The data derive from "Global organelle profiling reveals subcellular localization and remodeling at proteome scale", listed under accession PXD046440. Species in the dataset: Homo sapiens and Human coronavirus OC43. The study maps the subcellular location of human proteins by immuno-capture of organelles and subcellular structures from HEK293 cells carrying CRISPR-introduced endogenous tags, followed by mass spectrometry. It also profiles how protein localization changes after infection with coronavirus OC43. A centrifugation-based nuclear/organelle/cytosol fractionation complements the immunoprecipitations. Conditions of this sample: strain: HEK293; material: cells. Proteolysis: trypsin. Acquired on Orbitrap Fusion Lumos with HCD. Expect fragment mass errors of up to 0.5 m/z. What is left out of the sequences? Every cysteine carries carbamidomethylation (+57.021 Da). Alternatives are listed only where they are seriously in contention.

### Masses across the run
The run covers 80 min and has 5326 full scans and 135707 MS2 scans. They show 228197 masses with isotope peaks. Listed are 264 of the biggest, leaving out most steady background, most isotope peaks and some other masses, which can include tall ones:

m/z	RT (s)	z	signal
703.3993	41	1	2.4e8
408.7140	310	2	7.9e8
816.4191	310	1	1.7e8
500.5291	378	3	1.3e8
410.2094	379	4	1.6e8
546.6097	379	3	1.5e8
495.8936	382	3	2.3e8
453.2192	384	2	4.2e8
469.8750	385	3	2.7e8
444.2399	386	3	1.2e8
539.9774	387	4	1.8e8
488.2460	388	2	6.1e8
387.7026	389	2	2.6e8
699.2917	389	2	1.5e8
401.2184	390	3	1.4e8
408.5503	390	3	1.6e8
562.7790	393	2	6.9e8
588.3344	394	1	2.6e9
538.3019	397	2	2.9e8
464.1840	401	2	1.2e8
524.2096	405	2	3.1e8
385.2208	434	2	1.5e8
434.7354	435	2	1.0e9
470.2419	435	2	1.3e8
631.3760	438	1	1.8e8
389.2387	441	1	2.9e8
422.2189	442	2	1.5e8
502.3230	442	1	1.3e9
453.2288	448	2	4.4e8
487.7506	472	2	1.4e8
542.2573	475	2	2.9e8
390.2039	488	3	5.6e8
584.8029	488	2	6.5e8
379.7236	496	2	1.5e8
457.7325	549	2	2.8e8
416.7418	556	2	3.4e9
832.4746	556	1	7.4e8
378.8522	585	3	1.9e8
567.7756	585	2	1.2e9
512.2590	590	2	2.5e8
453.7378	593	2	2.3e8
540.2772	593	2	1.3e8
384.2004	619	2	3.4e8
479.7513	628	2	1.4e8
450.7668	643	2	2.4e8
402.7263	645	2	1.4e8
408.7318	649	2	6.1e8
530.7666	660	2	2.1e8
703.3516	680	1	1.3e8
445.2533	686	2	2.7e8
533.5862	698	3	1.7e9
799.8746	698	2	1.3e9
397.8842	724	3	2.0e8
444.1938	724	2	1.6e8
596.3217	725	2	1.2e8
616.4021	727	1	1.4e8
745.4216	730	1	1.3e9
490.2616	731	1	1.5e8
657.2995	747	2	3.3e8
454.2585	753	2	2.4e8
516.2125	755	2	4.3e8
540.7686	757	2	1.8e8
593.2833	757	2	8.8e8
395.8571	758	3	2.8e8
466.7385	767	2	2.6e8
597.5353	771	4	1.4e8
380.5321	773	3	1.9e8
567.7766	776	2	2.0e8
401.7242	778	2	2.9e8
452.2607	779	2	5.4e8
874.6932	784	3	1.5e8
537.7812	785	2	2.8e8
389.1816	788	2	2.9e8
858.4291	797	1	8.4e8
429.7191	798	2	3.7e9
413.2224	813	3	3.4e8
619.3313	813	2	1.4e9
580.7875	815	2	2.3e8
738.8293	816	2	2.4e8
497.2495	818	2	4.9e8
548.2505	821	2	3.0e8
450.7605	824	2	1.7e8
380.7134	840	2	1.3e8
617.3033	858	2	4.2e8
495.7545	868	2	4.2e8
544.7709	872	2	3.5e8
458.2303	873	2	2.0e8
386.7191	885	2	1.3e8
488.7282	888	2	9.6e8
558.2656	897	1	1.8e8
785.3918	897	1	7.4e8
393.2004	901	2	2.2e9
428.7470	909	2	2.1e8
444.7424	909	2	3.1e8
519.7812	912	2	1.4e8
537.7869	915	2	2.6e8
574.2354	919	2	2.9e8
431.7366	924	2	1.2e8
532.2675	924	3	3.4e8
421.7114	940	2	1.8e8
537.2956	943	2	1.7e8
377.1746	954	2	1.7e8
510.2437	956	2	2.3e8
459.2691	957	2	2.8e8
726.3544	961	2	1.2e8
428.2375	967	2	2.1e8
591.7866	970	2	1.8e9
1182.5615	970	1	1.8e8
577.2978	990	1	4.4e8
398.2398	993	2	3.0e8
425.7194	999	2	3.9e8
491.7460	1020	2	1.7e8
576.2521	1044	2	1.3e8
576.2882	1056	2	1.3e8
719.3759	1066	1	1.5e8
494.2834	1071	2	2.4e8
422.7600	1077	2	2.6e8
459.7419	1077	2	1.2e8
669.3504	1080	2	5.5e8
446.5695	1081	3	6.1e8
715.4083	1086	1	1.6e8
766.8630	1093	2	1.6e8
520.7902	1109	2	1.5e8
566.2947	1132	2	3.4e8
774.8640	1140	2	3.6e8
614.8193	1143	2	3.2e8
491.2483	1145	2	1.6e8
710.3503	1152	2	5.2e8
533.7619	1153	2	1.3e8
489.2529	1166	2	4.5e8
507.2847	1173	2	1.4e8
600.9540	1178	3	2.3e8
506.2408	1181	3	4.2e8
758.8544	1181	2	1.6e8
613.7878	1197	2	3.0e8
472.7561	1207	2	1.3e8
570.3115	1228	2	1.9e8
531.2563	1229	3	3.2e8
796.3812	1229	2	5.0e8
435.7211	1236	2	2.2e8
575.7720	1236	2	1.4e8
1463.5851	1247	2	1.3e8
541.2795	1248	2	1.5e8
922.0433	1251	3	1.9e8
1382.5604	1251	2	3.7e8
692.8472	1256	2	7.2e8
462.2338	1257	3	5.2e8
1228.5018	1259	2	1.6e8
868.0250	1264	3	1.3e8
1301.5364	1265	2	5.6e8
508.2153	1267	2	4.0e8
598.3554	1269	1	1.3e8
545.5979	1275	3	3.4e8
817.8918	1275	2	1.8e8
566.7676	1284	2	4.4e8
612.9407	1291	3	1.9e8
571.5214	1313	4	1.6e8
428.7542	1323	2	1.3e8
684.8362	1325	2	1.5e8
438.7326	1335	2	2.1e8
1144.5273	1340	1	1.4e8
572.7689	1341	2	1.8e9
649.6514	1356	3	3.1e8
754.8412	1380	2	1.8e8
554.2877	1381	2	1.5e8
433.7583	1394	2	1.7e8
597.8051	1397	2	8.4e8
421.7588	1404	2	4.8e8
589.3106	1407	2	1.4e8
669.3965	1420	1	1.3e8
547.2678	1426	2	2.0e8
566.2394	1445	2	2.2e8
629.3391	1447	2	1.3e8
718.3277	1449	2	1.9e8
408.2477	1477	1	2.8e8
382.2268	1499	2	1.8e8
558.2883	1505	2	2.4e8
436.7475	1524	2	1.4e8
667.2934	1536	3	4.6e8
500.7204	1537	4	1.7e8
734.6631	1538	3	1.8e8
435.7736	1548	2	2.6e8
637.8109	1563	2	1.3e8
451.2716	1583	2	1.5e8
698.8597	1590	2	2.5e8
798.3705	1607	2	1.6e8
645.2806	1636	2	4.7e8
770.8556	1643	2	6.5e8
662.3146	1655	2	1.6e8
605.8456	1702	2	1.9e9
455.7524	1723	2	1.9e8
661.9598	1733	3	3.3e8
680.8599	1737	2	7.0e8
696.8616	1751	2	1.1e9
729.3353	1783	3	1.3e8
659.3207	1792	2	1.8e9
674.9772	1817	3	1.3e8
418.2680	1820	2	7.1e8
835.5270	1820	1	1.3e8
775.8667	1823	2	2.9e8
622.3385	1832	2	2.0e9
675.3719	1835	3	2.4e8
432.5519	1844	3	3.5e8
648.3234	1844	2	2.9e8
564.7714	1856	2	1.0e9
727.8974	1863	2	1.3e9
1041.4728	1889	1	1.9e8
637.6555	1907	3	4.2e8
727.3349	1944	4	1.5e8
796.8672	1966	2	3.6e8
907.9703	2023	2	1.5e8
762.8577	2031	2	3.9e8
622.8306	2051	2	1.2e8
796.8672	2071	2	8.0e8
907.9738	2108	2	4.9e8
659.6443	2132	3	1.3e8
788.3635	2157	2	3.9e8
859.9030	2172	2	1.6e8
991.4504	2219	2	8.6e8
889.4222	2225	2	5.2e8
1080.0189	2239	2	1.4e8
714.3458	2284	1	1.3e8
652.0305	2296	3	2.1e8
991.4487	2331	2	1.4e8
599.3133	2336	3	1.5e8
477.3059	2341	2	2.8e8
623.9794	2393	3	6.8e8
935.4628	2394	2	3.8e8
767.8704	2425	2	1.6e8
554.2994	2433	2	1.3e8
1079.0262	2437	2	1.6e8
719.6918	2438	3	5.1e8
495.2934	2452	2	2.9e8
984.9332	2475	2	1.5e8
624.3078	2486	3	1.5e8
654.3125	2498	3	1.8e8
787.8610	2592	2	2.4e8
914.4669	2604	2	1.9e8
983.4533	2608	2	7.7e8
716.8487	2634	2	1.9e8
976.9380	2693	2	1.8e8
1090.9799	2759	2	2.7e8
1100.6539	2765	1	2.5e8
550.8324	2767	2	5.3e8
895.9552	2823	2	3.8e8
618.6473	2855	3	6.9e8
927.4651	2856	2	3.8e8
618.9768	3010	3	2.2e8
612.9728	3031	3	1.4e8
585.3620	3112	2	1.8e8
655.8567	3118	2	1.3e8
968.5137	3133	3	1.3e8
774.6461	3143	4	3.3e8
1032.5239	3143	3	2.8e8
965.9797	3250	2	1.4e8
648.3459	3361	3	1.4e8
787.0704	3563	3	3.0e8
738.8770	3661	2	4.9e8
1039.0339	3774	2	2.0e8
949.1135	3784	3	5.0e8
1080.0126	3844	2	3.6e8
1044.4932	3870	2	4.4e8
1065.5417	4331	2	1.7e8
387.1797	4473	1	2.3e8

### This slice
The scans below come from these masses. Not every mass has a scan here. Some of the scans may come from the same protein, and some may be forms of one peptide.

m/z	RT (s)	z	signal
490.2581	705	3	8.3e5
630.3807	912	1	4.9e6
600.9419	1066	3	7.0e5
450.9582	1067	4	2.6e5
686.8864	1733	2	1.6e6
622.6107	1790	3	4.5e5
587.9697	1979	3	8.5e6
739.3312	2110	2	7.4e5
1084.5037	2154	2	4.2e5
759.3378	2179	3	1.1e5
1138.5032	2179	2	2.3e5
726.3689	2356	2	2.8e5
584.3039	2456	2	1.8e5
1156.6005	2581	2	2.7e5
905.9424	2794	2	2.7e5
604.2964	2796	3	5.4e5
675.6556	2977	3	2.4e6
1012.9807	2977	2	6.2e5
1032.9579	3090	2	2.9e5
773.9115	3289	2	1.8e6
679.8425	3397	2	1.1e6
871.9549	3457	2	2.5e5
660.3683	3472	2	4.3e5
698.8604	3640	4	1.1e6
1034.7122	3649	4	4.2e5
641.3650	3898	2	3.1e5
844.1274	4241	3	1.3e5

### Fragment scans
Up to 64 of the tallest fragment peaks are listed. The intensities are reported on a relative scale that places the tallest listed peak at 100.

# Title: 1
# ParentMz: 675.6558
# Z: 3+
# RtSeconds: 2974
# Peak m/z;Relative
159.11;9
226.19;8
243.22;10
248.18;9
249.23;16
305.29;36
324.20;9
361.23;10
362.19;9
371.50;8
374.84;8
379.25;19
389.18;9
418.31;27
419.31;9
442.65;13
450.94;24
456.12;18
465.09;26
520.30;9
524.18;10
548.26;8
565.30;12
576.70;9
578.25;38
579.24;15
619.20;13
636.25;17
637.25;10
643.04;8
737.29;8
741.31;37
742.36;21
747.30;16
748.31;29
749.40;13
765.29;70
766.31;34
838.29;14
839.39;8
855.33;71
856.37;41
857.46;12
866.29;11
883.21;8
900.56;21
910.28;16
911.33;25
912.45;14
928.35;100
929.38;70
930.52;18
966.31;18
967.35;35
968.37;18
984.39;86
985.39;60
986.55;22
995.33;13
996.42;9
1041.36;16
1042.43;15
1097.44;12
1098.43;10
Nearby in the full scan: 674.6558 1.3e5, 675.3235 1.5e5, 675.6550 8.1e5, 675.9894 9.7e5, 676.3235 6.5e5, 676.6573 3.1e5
Candidate peptides:
  QLHWAEYIENYCLGTK: almost certain
Source protein: Fatty acyl-CoA reductase 1 (FAR1, Q8WVX9)
Fragment assignments: 248.18 = y2, 305.29 = y3, 418.31 = y4, 578.25 = y5, 741.31 = y6, 855.33 = y7, 984.39 = y8, 1097.44 = y9, 379.25 = b3, 565.30 = b4, 636.25 = b5, 765.29 = b6, 928.35 = b7, 643.04 = b10²⁺, 838.29 = y7-NH3, 883.21 = y14-H2O²⁺, 361.23 = b3-H2O, 548.26 = b4-NH3, 747.30 = b6-H2O, 748.31 = b6-NH3, 911.33 = b7-NH3, 576.70 = b9-H2O²⁺, 737.29 = a6, 159.11 = immonium W, 419.31 = y4 M+1, 579.24 = y5 M+1, 742.36 = y6 M+1, 749.40 = b6-NH3 M+1, 766.31 = b6 M+1, 839.39 = y7-NH3 M+1, 856.37 = y7 M+1, 912.45 = b7-NH3 M+1, 929.38 = b7 M+1, 985.39 = y8 M+1, 1098.43 = y9 M+1

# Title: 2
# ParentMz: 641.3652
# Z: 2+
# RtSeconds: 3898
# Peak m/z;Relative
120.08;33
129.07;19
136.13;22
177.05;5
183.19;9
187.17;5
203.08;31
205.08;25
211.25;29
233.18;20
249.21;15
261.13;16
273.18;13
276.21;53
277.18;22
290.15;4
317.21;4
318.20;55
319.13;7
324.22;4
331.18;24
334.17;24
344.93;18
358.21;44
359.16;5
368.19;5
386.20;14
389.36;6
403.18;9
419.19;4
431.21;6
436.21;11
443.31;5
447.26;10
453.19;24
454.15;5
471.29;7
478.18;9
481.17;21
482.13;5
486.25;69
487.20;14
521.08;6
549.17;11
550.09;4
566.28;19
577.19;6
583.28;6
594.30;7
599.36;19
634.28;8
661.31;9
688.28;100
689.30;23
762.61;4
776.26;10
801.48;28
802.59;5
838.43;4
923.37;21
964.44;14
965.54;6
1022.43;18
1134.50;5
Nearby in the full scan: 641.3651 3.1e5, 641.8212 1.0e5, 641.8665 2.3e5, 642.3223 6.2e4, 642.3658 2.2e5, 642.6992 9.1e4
Candidate peptides:
  FGLYLPLFKPS: almost certain
Source protein: Electrogenic aspartate/glutamate antiporter SLC25A13, mitochondrial (SLC25A13, Q9UJS0)
Fragment assignments: 203.08 = y2, 331.18 = y3, 478.18 = y4, 688.28 = y6, 344.93 = y6²⁺, 801.48 = y7, 964.44 = y8, 1134.50 = y10, 205.08 = b2, 318.20 = b3, 481.17 = b4, 594.30 = b5, 187.17 = b2-H2O, 177.05 = a2, 290.15 = a3, 453.19 = a4, 566.28 = a5, 136.13 = immonium Y, 482.13 = b4 M+1, 689.30 = y6 M+1, 802.59 = y7 M+1, 965.54 = y8 M+1

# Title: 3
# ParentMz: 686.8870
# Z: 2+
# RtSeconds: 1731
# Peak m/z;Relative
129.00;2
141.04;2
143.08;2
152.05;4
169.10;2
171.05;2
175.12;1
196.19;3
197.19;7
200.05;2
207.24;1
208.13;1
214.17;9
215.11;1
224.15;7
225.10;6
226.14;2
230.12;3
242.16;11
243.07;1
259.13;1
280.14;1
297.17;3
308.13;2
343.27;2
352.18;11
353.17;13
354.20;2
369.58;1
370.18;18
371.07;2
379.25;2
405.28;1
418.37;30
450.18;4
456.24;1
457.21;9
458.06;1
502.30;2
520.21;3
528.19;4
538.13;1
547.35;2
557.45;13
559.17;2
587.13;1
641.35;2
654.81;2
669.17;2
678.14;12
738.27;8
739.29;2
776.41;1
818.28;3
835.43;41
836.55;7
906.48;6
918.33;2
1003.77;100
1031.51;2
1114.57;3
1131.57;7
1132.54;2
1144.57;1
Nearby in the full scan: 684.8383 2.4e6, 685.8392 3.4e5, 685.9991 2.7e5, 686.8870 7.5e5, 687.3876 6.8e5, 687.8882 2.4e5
Candidate peptides:
  QLQPAPPLAPQGR: almost certain
Source protein: Insulin receptor substrate 2 (IRS2, Q9Y4H2)
Fragment assignments: 175.12 = y1, 457.21 = y4, 528.19 = y5, 738.27 = y7, 835.43 = y8, 418.37 = y8²⁺, 906.48 = y9, 1003.77 = y10, 1131.57 = y11, 242.16 = b2, 370.18 = b3, 1114.57 = y11-NH3, 224.15 = b2-H2O, 352.18 = b3-H2O, 353.17 = b3-NH3, 450.18 = b4-NH3, 520.21 = b5-H2O, 214.17 = a2 or y2-H2O, 678.14 = prec-H2O²⁺, 354.20 = b3-NH3 M+1, 371.07 = b3 M+1, 458.06 = y4 M+1, 739.29 = y7 M+1, 836.55 = y8 M+1, 1132.54 = y11 M+1

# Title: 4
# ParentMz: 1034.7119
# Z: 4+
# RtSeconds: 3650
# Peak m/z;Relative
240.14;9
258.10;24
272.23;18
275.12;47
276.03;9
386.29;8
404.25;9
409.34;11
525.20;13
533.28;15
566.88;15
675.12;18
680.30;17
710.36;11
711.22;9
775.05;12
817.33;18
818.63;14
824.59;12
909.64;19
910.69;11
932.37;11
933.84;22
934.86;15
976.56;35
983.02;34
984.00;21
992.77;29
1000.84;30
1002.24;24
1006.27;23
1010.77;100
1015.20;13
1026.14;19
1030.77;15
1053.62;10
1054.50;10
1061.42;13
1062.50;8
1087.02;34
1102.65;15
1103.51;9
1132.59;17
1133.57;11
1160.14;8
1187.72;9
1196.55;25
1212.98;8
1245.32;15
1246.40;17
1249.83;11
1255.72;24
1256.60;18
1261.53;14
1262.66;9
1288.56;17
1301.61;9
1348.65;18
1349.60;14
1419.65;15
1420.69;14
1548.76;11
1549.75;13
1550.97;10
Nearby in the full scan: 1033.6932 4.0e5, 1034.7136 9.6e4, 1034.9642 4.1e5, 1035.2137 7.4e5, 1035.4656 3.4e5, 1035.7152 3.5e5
Candidate peptides:
  HHFETLTES[Phospho]PCRELFPAALGDVEASEAEDHFFNPR: more likely than not
  HHFET[Phospho]LTESPCRELFPAALGDVEASEAEDHFFNPR: less likely
  HHFETLT[Phospho]ESPCRELFPAALGDVEASEAEDHFFNPR: less likely
The site of the modification is ambiguous.
Source protein: Isoform 4 of WD repeat-containing protein 62 (WDR62, O43379-4)
Fragment assignments for the first candidate: 272.23 = y2, 386.29 = y3, 533.28 = y4, 680.30 = y5, 817.33 = y6, 409.34 = y6²⁺, 932.37 = y7, 1061.42 = y8, 1132.59 = y9, 566.88 = y9²⁺, 1261.53 = y10, 1348.65 = y11, 1419.65 = y12, 1548.76 = y13, 775.05 = y13²⁺, 1160.14 = y21²⁺, 275.12 = b2, 909.64 = b14²⁺, 1102.65 = b18²⁺, 1187.72 = b20²⁺, 1245.32 = b21²⁺, 1026.14 = b27³⁺, 404.25 = b3-H2O, 1053.62 = b18-H3PO4²⁺, 710.36 = b11²⁺ or y12²⁺, 1002.24 = b26³⁺ or y18²⁺, 1062.50 = y8 M+1, 1133.57 = y9 M+1, 1262.66 = y10 M+1, 1349.60 = y11 M+1, 1420.69 = y12 M+1, 1549.75 = y13 M+1

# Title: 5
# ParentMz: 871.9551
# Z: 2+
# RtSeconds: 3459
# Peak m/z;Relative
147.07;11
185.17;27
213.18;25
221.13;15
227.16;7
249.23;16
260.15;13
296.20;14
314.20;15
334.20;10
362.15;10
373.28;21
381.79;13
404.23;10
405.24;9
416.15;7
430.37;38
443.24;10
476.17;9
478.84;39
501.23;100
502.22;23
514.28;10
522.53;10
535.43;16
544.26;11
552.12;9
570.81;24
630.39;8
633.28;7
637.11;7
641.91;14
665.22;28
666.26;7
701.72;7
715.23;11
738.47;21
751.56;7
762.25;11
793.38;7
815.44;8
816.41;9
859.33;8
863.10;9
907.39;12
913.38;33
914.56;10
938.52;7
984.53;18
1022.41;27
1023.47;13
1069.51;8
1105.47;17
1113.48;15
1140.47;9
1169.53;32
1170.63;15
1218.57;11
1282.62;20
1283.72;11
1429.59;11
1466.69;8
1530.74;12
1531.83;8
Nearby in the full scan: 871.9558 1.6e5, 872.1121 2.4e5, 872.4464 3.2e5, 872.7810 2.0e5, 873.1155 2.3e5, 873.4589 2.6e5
Candidate peptides:
  LVTFLM[Oxidation]DNYQEILK: almost certain
Source protein: DEP domain-containing protein 1B (DEPDC1B, Q8WUY9)
Fragment assignments: 147.07 = y1, 260.15 = y2, 373.28 = y3, 630.39 = y5, 793.38 = y6, 907.39 = y7, 1022.41 = y8, 1169.53 = y9, 1282.62 = y10, 641.91 = y10²⁺, 1429.59 = y11, 715.23 = y11²⁺, 1530.74 = y12, 815.44 = y13²⁺, 213.18 = b2, 314.20 = b3, 1113.48 = b9, 296.20 = b3-H2O, 443.24 = b4-H2O, 1466.69 = b12-NH3, 185.17 = a2, 863.10 = prec-H2O²⁺, 1023.47 = y8 M+1, 1170.63 = y9 M+1, 1283.72 = y10 M+1, 1531.83 = y12 M+1

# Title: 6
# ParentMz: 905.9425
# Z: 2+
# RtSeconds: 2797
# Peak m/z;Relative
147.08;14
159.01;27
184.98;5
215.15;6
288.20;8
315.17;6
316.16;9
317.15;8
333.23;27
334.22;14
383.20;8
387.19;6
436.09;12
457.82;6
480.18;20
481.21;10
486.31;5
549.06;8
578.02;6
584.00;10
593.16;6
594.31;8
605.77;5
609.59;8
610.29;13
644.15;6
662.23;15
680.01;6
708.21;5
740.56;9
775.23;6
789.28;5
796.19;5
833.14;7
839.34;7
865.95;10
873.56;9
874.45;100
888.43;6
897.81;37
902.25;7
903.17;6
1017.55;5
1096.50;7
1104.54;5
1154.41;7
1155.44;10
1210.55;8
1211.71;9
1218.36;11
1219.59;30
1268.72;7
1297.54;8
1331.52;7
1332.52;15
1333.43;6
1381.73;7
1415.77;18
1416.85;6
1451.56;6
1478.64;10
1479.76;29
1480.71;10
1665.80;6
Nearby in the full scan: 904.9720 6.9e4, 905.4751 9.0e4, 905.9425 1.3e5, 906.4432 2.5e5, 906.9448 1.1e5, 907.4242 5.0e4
Candidate peptides:
  NREEM[Oxidation]LLNSDIFWK: almost certain
Source protein: 2-hydroxyacyl-CoA lyase 2 (ILVBL, A1L0T0)
Fragment assignments: 147.08 = y1, 333.23 = y2, 480.18 = y3, 593.16 = y4, 708.21 = y5, 789.28 = b6, 902.25 = b7, 1218.36 = b10, 1331.52 = b11, 1478.64 = b12, 315.17 = y2-H2O, 316.16 = y2-NH3, 383.20 = b3-NH3, 874.45 = a7, 897.81 = prec-NH3²⁺, 159.01 = immonium W

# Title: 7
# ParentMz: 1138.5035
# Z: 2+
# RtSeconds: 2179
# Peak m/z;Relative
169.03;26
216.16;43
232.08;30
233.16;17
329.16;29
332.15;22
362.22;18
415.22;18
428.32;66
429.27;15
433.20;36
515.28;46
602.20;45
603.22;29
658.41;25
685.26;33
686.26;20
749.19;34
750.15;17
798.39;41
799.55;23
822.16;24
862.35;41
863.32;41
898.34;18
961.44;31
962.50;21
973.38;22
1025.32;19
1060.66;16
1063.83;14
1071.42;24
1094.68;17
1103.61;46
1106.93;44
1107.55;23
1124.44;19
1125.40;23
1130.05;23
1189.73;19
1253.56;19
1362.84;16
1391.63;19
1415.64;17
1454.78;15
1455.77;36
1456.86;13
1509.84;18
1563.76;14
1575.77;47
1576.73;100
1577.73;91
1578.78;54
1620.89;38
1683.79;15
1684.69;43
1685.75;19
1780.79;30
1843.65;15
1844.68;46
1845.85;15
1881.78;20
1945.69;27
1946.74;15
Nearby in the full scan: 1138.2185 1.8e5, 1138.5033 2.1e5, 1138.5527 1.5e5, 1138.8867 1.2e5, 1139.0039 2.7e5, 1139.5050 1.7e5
Candidate peptides:
  APYTCGGDSDQYVLM[Oxidation]SSPVGR: almost certain
Source protein: Insulin receptor substrate 2 (IRS2, Q9Y4H2)
Fragment assignments: 232.08 = y2, 428.32 = y4, 515.28 = y5, 602.20 = y6, 749.19 = y7, 862.35 = y8, 961.44 = y9, 1124.44 = y10, 1454.78 = y13, 1683.79 = y16, 1843.65 = y17, 973.38 = y18²⁺, 169.03 = b2, 332.15 = b3, 433.20 = b4, 822.16 = b8, 1945.69 = b18, 1107.55 = y10-NH3, 415.22 = b4-H2O, 429.27 = y4 M+1, 750.15 = y7 M+1, 962.50 = y9 M+1, 1946.74 = b18 M+1

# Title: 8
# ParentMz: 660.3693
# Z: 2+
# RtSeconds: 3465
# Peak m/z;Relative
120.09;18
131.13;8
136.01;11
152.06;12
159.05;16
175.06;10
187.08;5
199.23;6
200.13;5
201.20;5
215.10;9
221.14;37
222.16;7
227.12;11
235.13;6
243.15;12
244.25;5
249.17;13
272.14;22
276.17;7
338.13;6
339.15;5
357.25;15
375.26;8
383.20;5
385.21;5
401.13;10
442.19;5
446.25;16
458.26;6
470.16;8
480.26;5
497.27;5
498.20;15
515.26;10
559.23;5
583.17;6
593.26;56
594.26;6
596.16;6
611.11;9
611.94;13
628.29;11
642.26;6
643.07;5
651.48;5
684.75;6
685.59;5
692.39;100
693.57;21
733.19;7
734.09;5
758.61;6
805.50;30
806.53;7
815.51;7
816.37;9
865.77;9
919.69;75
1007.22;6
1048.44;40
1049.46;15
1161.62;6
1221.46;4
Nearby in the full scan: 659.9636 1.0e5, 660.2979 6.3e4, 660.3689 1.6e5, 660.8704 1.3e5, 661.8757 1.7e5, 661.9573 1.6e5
Candidate peptides:
  SALENIVFAVTR: almost certain
Source protein: All trans-polyprenyl-diphosphate synthase PDSS2 (PDSS2, Q86YH6)
Fragment assignments: 175.06 = y1, 276.17 = y2, 375.26 = y3, 446.25 = y4, 593.26 = y5, 692.39 = y6, 805.50 = y7, 919.69 = y8, 1048.44 = y9, 1161.62 = y10, 159.05 = b2, 272.14 = b3, 401.13 = b4, 515.26 = b5, 628.29 = b6, 357.25 = y3-H2O, 383.20 = b4-H2O, 497.27 = b5-H2O, 498.20 = b5-NH3, 131.13 = a2, 651.48 = prec-H2O²⁺, 120.09 = immonium F, 594.26 = y5 M+1, 693.57 = y6 M+1, 806.53 = y7 M+1, 1049.46 = y9 M+1

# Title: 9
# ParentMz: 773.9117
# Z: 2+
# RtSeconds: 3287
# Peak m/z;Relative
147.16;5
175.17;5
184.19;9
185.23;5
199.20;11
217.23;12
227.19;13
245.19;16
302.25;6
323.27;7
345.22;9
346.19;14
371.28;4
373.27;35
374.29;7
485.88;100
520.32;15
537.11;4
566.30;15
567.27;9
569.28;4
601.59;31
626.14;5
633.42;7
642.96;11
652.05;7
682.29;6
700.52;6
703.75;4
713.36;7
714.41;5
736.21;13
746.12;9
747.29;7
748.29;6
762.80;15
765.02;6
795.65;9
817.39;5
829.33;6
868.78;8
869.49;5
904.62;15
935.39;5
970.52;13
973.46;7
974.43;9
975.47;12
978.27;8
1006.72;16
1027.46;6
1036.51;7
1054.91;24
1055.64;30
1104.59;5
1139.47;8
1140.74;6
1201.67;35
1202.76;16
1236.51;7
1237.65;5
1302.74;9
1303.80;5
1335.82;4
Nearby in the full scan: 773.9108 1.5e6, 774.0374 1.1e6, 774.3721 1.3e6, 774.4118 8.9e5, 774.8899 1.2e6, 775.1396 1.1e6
Candidate peptides:
  FPTPESAALLFPEK: almost certain
Source protein: DEP domain-containing protein 1B (DEPDC1B, Q8WUY9)
Fragment assignments: 147.16 = y1, 373.27 = y3, 520.32 = y4, 633.42 = y5, 817.39 = y7, 975.47 = y9, 1104.59 = y10, 1201.67 = y11, 601.59 = y11²⁺, 1302.74 = y12, 652.05 = y12²⁺, 700.52 = y13²⁺, 245.19 = b2, 346.19 = b3, 1027.46 = b10, 642.96 = y12-H2O²⁺, 227.19 = b2-H2O, 713.36 = b7-NH3, 217.23 = a2, 765.02 = prec-H2O²⁺, 374.29 = y3 M+1, 1202.76 = y11 M+1, 1303.80 = y12 M+1

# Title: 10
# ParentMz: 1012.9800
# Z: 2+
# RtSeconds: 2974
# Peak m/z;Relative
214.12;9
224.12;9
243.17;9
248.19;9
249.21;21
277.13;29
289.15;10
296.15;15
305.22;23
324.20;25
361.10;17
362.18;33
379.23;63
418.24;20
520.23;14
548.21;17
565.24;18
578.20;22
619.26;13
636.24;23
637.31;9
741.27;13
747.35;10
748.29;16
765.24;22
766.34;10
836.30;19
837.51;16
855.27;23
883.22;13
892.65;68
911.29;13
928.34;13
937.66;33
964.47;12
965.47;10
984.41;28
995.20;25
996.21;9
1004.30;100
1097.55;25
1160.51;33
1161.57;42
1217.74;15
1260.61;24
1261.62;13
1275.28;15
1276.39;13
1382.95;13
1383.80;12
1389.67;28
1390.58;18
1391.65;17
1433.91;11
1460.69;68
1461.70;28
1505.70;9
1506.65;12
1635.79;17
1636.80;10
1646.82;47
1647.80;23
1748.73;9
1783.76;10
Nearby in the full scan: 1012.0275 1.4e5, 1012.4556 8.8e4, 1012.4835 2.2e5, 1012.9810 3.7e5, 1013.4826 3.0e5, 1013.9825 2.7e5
Same neutral mass as scan 1, in a different charge state and at about the same time. Recurring here: scan 1's y2, y3, y4, y5, y6, y7, y8 and y9.
Candidate peptides:
  QLHWAEYIENYCLGTK: almost certain
Source protein: Fatty acyl-CoA reductase 1 (FAR1, Q8WVX9)
Fragment assignments: 248.19 = y2, 305.22 = y3, 418.24 = y4, 578.20 = y5, 741.27 = y6, 855.27 = y7, 984.41 = y8, 1097.55 = y9, 1260.61 = y10, 1389.67 = y11, 1460.69 = y12, 1646.82 = y13, 1783.76 = y14, 892.65 = y14²⁺, 379.23 = b3, 565.24 = b4, 636.24 = b5, 765.24 = b6, 928.34 = b7, 224.12 = b2-H2O, 362.18 = b3-NH3, 548.21 = b4-NH3, 619.26 = b5-NH3, 747.35 = b6-H2O, 748.29 = b6-NH3, 214.12 = a2, 1004.30 = prec-H2O²⁺, 637.31 = b5 M+1, 766.34 = b6 M+1, 1261.62 = y10 M+1, 1390.58 = y11 M+1, 1461.70 = y12 M+1, 1647.80 = y13 M+1

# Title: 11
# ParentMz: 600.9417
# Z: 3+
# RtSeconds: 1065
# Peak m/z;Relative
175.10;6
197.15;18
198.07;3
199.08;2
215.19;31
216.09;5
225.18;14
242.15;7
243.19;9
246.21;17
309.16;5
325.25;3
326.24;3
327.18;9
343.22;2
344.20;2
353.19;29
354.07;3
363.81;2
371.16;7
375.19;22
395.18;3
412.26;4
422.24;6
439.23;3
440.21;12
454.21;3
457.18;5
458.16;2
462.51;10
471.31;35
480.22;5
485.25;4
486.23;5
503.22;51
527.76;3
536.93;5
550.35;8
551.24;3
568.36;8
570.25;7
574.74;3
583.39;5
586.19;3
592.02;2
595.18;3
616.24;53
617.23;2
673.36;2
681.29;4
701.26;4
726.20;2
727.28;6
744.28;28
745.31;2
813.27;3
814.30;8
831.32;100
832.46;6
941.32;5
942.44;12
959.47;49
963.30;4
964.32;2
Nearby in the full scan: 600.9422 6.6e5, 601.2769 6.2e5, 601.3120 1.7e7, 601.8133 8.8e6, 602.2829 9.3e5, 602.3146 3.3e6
Candidate peptides:
  RGGTMETDDHMGGIPAR: almost certain
Source protein: Phosphatidylinositol 4-phosphate 5-kinase type-1 alpha (PIP5K1A, Q99755) (or a close relative)
Fragment assignments: 175.10 = y1, 246.21 = y2, 343.22 = y3, 570.25 = y6, 701.26 = y7, 503.22 = b5, 963.30 = b9, 616.24 = b11²⁺, 673.36 = b13²⁺, 197.15 = b2-NH3, 485.25 = b5-H2O, 486.23 = b5-NH3, 243.19 = a3, 964.32 = b9 M+1

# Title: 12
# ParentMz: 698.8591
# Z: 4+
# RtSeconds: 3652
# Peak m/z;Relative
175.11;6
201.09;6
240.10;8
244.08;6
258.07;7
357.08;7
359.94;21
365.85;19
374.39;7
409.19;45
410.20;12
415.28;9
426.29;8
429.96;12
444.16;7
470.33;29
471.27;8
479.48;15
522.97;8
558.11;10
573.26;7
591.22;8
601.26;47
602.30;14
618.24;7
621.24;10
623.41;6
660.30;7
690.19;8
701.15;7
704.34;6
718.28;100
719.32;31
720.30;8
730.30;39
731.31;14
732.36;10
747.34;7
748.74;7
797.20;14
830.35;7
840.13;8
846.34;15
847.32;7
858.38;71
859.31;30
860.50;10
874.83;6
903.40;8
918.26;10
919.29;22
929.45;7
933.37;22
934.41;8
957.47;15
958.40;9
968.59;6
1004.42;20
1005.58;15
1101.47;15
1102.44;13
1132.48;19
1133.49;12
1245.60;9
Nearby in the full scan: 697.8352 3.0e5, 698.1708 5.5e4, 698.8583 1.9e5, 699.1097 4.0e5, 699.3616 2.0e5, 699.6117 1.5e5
Candidate peptides:
  RLSLMEQVSGVEAFLQASQPPDPHR: almost certain
Source protein: Insulin receptor substrate 2 (IRS2, Q9Y4H2)
Fragment assignments: 175.11 = y1, 409.19 = y3, 621.24 = y5, 718.28 = y6, 846.34 = y7, 933.37 = y8, 1004.42 = y9, 1132.48 = y10, 1245.60 = y11, 623.41 = y11²⁺, 797.20 = y14²⁺, 874.83 = y16²⁺, 918.26 = y17²⁺, 357.08 = b3, 470.33 = b4, 601.26 = b5, 730.30 = b6, 365.85 = b6²⁺, 858.38 = b7, 429.96 = b7²⁺, 957.47 = b8, 479.48 = b8²⁺, 1101.47 = b10, 573.26 = a5, 830.35 = a7, 929.45 = a8, 410.20 = y3 M+1, 471.27 = b4 M+1, 602.30 = b5 M+1, 719.32 = y6 M+1, 731.31 = b6 M+1, 847.32 = y7 M+1, 859.31 = b7 M+1, 934.41 = y8 M+1, 958.40 = b8 M+1, 1005.58 = y9 M+1, 1102.44 = b10 M+1, 1133.49 = y10 M+1

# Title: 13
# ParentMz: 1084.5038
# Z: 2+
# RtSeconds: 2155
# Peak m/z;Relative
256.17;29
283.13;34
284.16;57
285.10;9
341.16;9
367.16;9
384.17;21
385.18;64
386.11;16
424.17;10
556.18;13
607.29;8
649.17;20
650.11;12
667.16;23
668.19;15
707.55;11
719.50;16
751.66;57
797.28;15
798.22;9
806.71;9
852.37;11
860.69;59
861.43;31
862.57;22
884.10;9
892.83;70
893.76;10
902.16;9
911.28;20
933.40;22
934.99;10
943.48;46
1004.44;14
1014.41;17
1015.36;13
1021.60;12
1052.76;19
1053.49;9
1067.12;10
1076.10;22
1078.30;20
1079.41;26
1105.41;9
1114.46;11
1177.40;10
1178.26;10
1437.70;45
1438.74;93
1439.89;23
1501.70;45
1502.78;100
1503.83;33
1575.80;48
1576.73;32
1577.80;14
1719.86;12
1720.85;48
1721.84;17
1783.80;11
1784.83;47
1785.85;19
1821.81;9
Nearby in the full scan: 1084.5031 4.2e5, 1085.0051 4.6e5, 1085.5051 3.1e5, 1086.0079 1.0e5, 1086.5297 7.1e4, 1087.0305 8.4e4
Candidate peptides:
  PWTPGQPGGLVGCPGSGGSPM[Oxidation]R: more likely than not
  PWTPGQPGGLVGCP[Oxidation]GSGGSPMR: less likely
The site of the modification is ambiguous.
Source protein: Insulin receptor substrate 2 (IRS2, Q9Y4H2)
Fragment assignments for the first candidate: 861.43 = y9, 1021.60 = y10, 1078.30 = y11, 1177.40 = y12, 1501.70 = y16, 751.66 = y16²⁺, 1783.80 = y19, 892.83 = y19²⁺, 284.16 = b2, 385.18 = b3, 1004.44 = y10-NH3, 367.16 = b3-H2O, 649.17 = b6-H2O, 256.17 = a2, 386.11 = b3 M+1, 862.57 = y9 M+1

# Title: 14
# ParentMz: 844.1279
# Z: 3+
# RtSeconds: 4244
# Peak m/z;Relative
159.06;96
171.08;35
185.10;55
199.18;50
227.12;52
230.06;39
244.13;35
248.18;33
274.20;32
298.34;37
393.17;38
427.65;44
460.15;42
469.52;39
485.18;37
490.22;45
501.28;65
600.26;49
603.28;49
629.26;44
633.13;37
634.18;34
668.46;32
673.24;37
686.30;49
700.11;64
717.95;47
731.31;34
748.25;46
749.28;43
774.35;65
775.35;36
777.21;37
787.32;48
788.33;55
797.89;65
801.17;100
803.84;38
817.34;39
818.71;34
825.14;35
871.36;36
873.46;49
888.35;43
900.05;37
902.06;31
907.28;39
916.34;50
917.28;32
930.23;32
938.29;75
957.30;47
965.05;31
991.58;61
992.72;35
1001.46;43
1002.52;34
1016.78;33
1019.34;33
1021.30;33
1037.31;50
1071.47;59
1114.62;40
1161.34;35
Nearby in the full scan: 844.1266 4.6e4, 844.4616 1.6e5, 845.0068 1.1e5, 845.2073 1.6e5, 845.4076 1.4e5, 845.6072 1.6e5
Candidate peptides:
  IAILSGDFLLANACNGLALLQNTK: almost certain
Source protein: All trans-polyprenyl-diphosphate synthase PDSS2 (PDSS2, Q86YH6)
Fragment assignments: 248.18 = y2, 490.22 = y4, 603.28 = y5, 957.30 = y9, 1071.47 = y10, 801.17 = y15²⁺, 185.10 = b2, 817.34 = b8, 1114.62 = b11, 1021.30 = b20²⁺, 787.32 = y7 or b15²⁺

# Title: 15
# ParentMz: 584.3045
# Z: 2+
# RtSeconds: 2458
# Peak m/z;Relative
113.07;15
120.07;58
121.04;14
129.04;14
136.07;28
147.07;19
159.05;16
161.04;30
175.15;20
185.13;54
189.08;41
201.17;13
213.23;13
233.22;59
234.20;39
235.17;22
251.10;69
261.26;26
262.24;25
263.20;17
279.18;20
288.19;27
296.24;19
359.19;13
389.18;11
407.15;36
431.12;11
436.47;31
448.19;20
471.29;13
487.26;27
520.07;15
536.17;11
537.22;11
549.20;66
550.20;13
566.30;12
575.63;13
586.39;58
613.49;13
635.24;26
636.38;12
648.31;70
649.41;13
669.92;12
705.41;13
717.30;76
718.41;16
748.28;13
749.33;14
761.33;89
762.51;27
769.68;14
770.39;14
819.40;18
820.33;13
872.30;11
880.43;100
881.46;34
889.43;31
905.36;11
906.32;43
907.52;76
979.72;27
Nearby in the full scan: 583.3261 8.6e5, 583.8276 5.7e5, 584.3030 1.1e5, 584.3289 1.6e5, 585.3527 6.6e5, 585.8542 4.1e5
Candidate peptides:
  GMVYMVQALR: almost certain
Source protein: Glucose-fructose oxidoreductase domain-containing protein 2 (GFOD2, Q3B7J2)
Fragment assignments: 175.15 = y1, 487.26 = y4, 586.39 = y5, 717.30 = y6, 189.08 = b2, 161.04 = a2, 288.19 = b3 or y2, 359.19 = y3 or y6²⁺, 880.43 = y7 or b8, 136.07 = immonium Y, 718.41 = y6 M+1

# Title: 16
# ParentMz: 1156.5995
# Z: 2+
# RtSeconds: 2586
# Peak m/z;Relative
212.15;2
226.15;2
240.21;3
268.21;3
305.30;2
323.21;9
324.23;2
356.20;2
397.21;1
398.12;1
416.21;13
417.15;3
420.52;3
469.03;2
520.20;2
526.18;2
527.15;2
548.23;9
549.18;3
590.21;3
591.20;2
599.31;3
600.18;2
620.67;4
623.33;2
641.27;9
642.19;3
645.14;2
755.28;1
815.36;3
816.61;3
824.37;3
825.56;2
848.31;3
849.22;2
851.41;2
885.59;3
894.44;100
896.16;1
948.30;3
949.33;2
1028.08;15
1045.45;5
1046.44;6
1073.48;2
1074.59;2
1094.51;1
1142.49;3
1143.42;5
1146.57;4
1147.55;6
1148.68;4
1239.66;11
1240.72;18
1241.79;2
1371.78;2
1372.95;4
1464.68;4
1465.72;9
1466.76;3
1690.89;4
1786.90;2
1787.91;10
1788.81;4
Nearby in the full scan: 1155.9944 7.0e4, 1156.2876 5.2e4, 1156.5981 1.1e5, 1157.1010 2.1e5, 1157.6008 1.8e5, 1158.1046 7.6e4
Candidate peptides:
  EEPGLPPQPQPPPPPLPQPGDK: almost certain
Source protein: Insulin receptor substrate 2 (IRS2, Q9Y4H2)
Fragment assignments: 416.21 = y4, 641.27 = y6, 851.41 = y8, 1239.66 = y12, 1464.68 = y14, 1786.90 = y17, 894.44 = y17²⁺, 848.31 = b8, 1073.48 = b10, 1147.55 = prec-H2O²⁺, 417.15 = y4 M+1, 642.19 = y6 M+1, 849.22 = b8 M+1, 1074.59 = b10 M+1

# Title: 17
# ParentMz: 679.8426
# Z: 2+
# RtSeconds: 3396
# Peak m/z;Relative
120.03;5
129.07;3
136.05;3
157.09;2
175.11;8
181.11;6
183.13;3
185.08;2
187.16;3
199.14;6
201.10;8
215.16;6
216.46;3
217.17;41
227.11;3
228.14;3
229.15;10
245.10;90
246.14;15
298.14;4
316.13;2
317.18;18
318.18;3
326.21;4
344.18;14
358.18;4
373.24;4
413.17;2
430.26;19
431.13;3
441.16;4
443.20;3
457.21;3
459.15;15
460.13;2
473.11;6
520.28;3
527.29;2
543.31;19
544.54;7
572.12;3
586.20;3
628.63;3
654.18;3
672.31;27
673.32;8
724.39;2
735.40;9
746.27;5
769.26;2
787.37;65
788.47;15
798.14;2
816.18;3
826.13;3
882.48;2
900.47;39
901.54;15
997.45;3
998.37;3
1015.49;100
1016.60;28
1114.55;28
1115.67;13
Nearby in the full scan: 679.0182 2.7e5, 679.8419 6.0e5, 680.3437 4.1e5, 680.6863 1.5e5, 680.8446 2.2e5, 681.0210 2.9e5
Candidate peptides:
  DEVDLDELLAAR: almost certain
Source protein: DEP domain-containing protein 1B (DEPDC1B, Q8WUY9)
Fragment assignments: 175.11 = y1, 246.14 = y2, 317.18 = y3, 430.26 = y4, 543.31 = y5, 672.31 = y6, 787.37 = y7, 900.47 = y8, 1015.49 = y9, 1114.55 = y10, 245.10 = b2, 344.18 = b3, 459.15 = b4, 572.12 = b5, 816.18 = b7, 157.09 = y1-H2O, 229.15 = y2-NH3, 413.17 = y4-NH3, 882.48 = y8-H2O, 997.45 = y9-H2O, 227.11 = b2-H2O, 326.21 = b3-H2O, 441.16 = b4-H2O, 217.17 = a2, 316.13 = a3, 460.13 = b4 M+1, 673.32 = y6 M+1, 788.47 = y7 M+1, 901.54 = y8 M+1, 998.37 = y9-H2O M+1, 1016.60 = y9 M+1, 1115.67 = y10 M+1

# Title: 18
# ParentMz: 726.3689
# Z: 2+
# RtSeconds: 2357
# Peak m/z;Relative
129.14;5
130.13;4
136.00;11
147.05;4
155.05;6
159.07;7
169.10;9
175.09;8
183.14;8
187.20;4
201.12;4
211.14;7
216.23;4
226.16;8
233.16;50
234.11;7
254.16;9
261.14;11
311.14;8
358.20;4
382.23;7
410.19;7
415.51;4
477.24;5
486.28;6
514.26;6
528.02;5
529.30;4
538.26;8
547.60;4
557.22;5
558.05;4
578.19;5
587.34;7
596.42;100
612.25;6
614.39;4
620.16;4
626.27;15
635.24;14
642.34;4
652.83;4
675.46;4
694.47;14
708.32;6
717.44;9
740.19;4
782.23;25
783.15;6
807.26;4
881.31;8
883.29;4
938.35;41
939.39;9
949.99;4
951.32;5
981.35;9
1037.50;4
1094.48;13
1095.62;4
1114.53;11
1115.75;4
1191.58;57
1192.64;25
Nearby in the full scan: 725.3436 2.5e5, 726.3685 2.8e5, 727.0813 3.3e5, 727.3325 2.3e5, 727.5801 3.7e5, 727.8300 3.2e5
Candidate peptides:
  M[Oxidation]LPGVGVFGTGSSAR: almost certain
Source protein: Glucose-fructose oxidoreductase domain-containing protein 2 (GFOD2, Q3B7J2)
Fragment assignments: 175.09 = y1, 477.24 = y5, 578.19 = y6, 635.24 = y7, 782.23 = y8, 881.31 = y9, 938.35 = y10, 1037.50 = y11, 1094.48 = y12, 1191.58 = y13, 596.42 = y13²⁺, 652.83 = y14²⁺, 261.14 = b2, 358.20 = b3, 514.26 = b5, 233.16 = a2, 486.28 = a5, 642.34 = a7, 717.44 = prec-H2O²⁺, 783.15 = y8 M+1, 939.39 = y10 M+1, 1095.62 = y12 M+1, 1192.64 = y13 M+1

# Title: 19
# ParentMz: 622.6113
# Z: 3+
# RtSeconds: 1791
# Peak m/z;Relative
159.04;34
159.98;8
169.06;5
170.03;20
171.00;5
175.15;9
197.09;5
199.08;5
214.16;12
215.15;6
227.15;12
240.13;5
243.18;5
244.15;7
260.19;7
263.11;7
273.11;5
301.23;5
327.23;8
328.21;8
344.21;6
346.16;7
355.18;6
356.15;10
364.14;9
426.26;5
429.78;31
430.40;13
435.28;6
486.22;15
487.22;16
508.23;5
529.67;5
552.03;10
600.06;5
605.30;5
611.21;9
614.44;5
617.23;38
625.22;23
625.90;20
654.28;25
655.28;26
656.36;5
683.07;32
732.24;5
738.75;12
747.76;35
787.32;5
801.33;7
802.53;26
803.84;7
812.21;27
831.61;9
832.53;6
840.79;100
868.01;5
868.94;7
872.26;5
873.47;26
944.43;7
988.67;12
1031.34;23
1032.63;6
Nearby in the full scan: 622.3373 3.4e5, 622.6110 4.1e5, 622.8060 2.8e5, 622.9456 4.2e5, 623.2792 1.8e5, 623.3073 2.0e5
Candidate peptides:
  WGEEDFEDNRHLYR: almost certain
Source protein: DEP domain-containing protein 1B (DEPDC1B, Q8WUY9)
Fragment assignments: 175.15 = y1, 429.78 = y6²⁺, 487.22 = y7²⁺, 552.03 = y8²⁺, 625.22 = y9²⁺, 683.07 = y10²⁺, 747.76 = y11²⁺, 812.21 = y12²⁺, 840.79 = y13²⁺, 244.15 = b2, 617.23 = b5, 831.61 = y13-H2O²⁺, 355.18 = b3-H2O, 159.04 = immonium W

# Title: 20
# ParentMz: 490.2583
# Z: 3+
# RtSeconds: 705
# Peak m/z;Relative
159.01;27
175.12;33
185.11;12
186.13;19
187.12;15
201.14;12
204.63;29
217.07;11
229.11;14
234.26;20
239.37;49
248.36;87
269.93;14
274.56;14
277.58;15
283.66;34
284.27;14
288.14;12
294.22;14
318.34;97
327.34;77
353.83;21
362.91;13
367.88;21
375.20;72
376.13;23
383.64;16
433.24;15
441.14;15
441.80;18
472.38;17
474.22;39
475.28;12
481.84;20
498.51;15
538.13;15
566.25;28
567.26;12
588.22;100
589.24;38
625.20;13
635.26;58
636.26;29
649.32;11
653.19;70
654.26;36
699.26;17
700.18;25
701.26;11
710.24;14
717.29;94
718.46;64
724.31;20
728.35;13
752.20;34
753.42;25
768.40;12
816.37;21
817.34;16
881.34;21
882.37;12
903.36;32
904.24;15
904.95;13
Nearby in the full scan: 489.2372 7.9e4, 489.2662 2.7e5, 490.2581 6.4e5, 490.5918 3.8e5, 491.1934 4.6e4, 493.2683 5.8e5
Candidate peptides:
  RHNSASVENVSLR: almost certain
Source protein: Insulin receptor substrate 2 (IRS2, Q9Y4H2)
Fragment assignments: 175.12 = y1, 288.14 = y2, 375.20 = y3, 474.22 = y4, 588.22 = y5, 717.29 = y6, 816.37 = y7, 903.36 = y8, 204.63 = b3²⁺, 248.36 = b4²⁺, 566.25 = b5, 283.66 = b5²⁺, 653.19 = b6, 327.34 = b6²⁺, 752.20 = b7, 881.34 = b8, 441.14 = b8²⁺, 376.13 = y3 M+1, 475.28 = y4 M+1, 567.26 = b5 M+1, 589.24 = y5 M+1, 654.26 = b6 M+1, 882.37 = b8 M+1, 904.24 = y8 M+1

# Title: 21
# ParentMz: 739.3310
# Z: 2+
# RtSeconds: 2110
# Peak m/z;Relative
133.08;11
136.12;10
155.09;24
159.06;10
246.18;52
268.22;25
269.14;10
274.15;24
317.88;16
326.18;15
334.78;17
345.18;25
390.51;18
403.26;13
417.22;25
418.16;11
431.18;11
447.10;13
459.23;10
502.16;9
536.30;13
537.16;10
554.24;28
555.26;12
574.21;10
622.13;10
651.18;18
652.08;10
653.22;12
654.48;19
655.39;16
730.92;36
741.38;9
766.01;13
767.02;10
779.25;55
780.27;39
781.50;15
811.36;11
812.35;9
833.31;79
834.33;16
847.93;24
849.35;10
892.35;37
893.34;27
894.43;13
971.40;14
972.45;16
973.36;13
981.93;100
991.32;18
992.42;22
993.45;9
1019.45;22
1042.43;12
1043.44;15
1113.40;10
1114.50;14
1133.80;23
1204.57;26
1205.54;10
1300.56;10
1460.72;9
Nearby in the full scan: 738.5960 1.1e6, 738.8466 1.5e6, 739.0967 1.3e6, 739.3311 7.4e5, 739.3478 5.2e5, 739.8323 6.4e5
Candidate peptides:
  CLANWPNCSDLK: highly likely
Source protein: DEP domain-containing protein 1B (DEPDC1B, Q8WUY9)
Fragment assignments: 833.31 = y7, 417.22 = y7²⁺, 1019.45 = y8, 1204.57 = y10, 274.15 = b2, 345.18 = b3, 459.23 = b4, 133.08 = a1, 246.18 = a2, 431.18 = a4, 159.06 = immonium W, 834.33 = y7 M+1, 1205.54 = y10 M+1

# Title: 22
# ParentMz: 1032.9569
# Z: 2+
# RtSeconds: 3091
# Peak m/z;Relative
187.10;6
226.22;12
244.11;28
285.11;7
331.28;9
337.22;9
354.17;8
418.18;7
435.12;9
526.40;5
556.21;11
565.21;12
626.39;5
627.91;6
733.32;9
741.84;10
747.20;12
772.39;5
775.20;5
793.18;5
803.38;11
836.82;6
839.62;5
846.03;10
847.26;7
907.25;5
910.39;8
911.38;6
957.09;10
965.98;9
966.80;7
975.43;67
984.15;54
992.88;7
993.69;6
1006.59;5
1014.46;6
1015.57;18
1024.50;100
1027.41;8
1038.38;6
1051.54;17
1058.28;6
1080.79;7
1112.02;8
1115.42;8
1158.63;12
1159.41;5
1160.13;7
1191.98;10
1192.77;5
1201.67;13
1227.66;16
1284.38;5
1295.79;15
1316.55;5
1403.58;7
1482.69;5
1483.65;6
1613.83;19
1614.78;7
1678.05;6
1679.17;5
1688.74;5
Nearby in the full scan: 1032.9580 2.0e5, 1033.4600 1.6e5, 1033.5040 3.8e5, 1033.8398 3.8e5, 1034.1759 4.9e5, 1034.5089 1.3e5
Candidate peptides:
  QRS[Phospho]PLSDYMNLDFSSPK: highly likely
Source protein: Insulin receptor substrate 2 (IRS2, Q9Y4H2)
Fragment assignments: 244.11 = y2, 331.28 = y3, 418.18 = y4, 565.21 = y5, 1038.38 = y9, 1201.67 = y10, 1316.55 = y11, 1403.58 = y12, 1613.83 = y14, 285.11 = b2, 1027.41 = b8, 1158.63 = b9, 226.22 = y2-H2O, 354.17 = b3-H3PO4, 435.12 = b3-NH3, 1482.69 = b12-H2O, 1483.65 = b12-NH3, 984.15 = prec-H3PO4²⁺, 1614.78 = y14 M+1

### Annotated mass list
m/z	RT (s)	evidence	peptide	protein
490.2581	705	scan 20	RHNSASVENVSLR	IRS2
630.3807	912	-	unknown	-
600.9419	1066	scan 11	RGGTMETDDHMGGIPAR	PIP5K1A (or a close relative)
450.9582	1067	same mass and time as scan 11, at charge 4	RGGTMETDDHMGGIPAR	PIP5K1A (or a close relative)
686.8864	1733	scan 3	QLQPAPPLAPQGR	IRS2
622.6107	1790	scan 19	WGEEDFEDNRHLYR	DEPDC1B
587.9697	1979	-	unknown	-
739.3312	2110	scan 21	CLANWPNCSDLK	DEPDC1B
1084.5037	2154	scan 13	PWTPGQPGGLVGCPGSGGSPM[Oxidation]R (site uncertain)	IRS2
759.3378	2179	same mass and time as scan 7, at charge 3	APYTCGGDSDQYVLM[Oxidation]SSPVGR	IRS2
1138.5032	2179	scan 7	APYTCGGDSDQYVLM[Oxidation]SSPVGR	IRS2
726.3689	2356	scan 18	M[Oxidation]LPGVGVFGTGSSAR	GFOD2
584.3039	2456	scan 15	GMVYMVQALR	GFOD2
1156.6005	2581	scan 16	EEPGLPPQPQPPPPPLPQPGDK	IRS2
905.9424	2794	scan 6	NREEM[Oxidation]LLNSDIFWK	ILVBL
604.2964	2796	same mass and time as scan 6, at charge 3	NREEM[Oxidation]LLNSDIFWK	ILVBL
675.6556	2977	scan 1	QLHWAEYIENYCLGTK	FAR1
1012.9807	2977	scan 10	QLHWAEYIENYCLGTK	FAR1
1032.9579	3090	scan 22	QRS[Phospho]PLSDYMNLDFSSPK	IRS2
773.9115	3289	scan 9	FPTPESAALLFPEK	DEPDC1B
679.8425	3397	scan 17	DEVDLDELLAAR	DEPDC1B
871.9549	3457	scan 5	LVTFLM[Oxidation]DNYQEILK	DEPDC1B
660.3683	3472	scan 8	SALENIVFAVTR	PDSS2
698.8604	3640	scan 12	RLSLMEQVSGVEAFLQASQPPDPHR	IRS2
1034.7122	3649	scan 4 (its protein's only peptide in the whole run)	HHFETLTES[Phospho]PCRELFPAALGDVEASEAEDHFFNPR (site uncertain)	WDR62 (rests on one peptide)
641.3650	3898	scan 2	FGLYLPLFKPS	SLC25A13
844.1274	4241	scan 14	IAILSGDFLLANACNGLALLQNTK	PDSS2

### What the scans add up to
- Scans 3, 7, 12, 13, 16, 20 and 22: 7 peptides of Insulin receptor substrate 2 (IRS2, Q9Y4H2). These scans cover residues 812-832, 971-987, 1107-1131, 1171-1183, 1206-1240 and 1260-1281 of its 1338 residues.
- Scans 5, 9, 17, 19 and 21: 5 peptides of DEP domain-containing protein 1B (DEPDC1B, Q8WUY9). These scans cover residues 92-105, 249-260, 369-394 and 489-502 of its 529 residues.
- Scans 8 and 14: 2 peptides of All trans-polyprenyl-diphosphate synthase PDSS2 (PDSS2, Q86YH6). These scans cover residues 187-210 and 386-397 of its 399 residues.
- Scans 15 and 18: 2 peptides of Glucose-fructose oxidoreductase domain-containing protein 2 (GFOD2, Q3B7J2). These scans cover residues 3-17 and 306-315 of its 385 residues.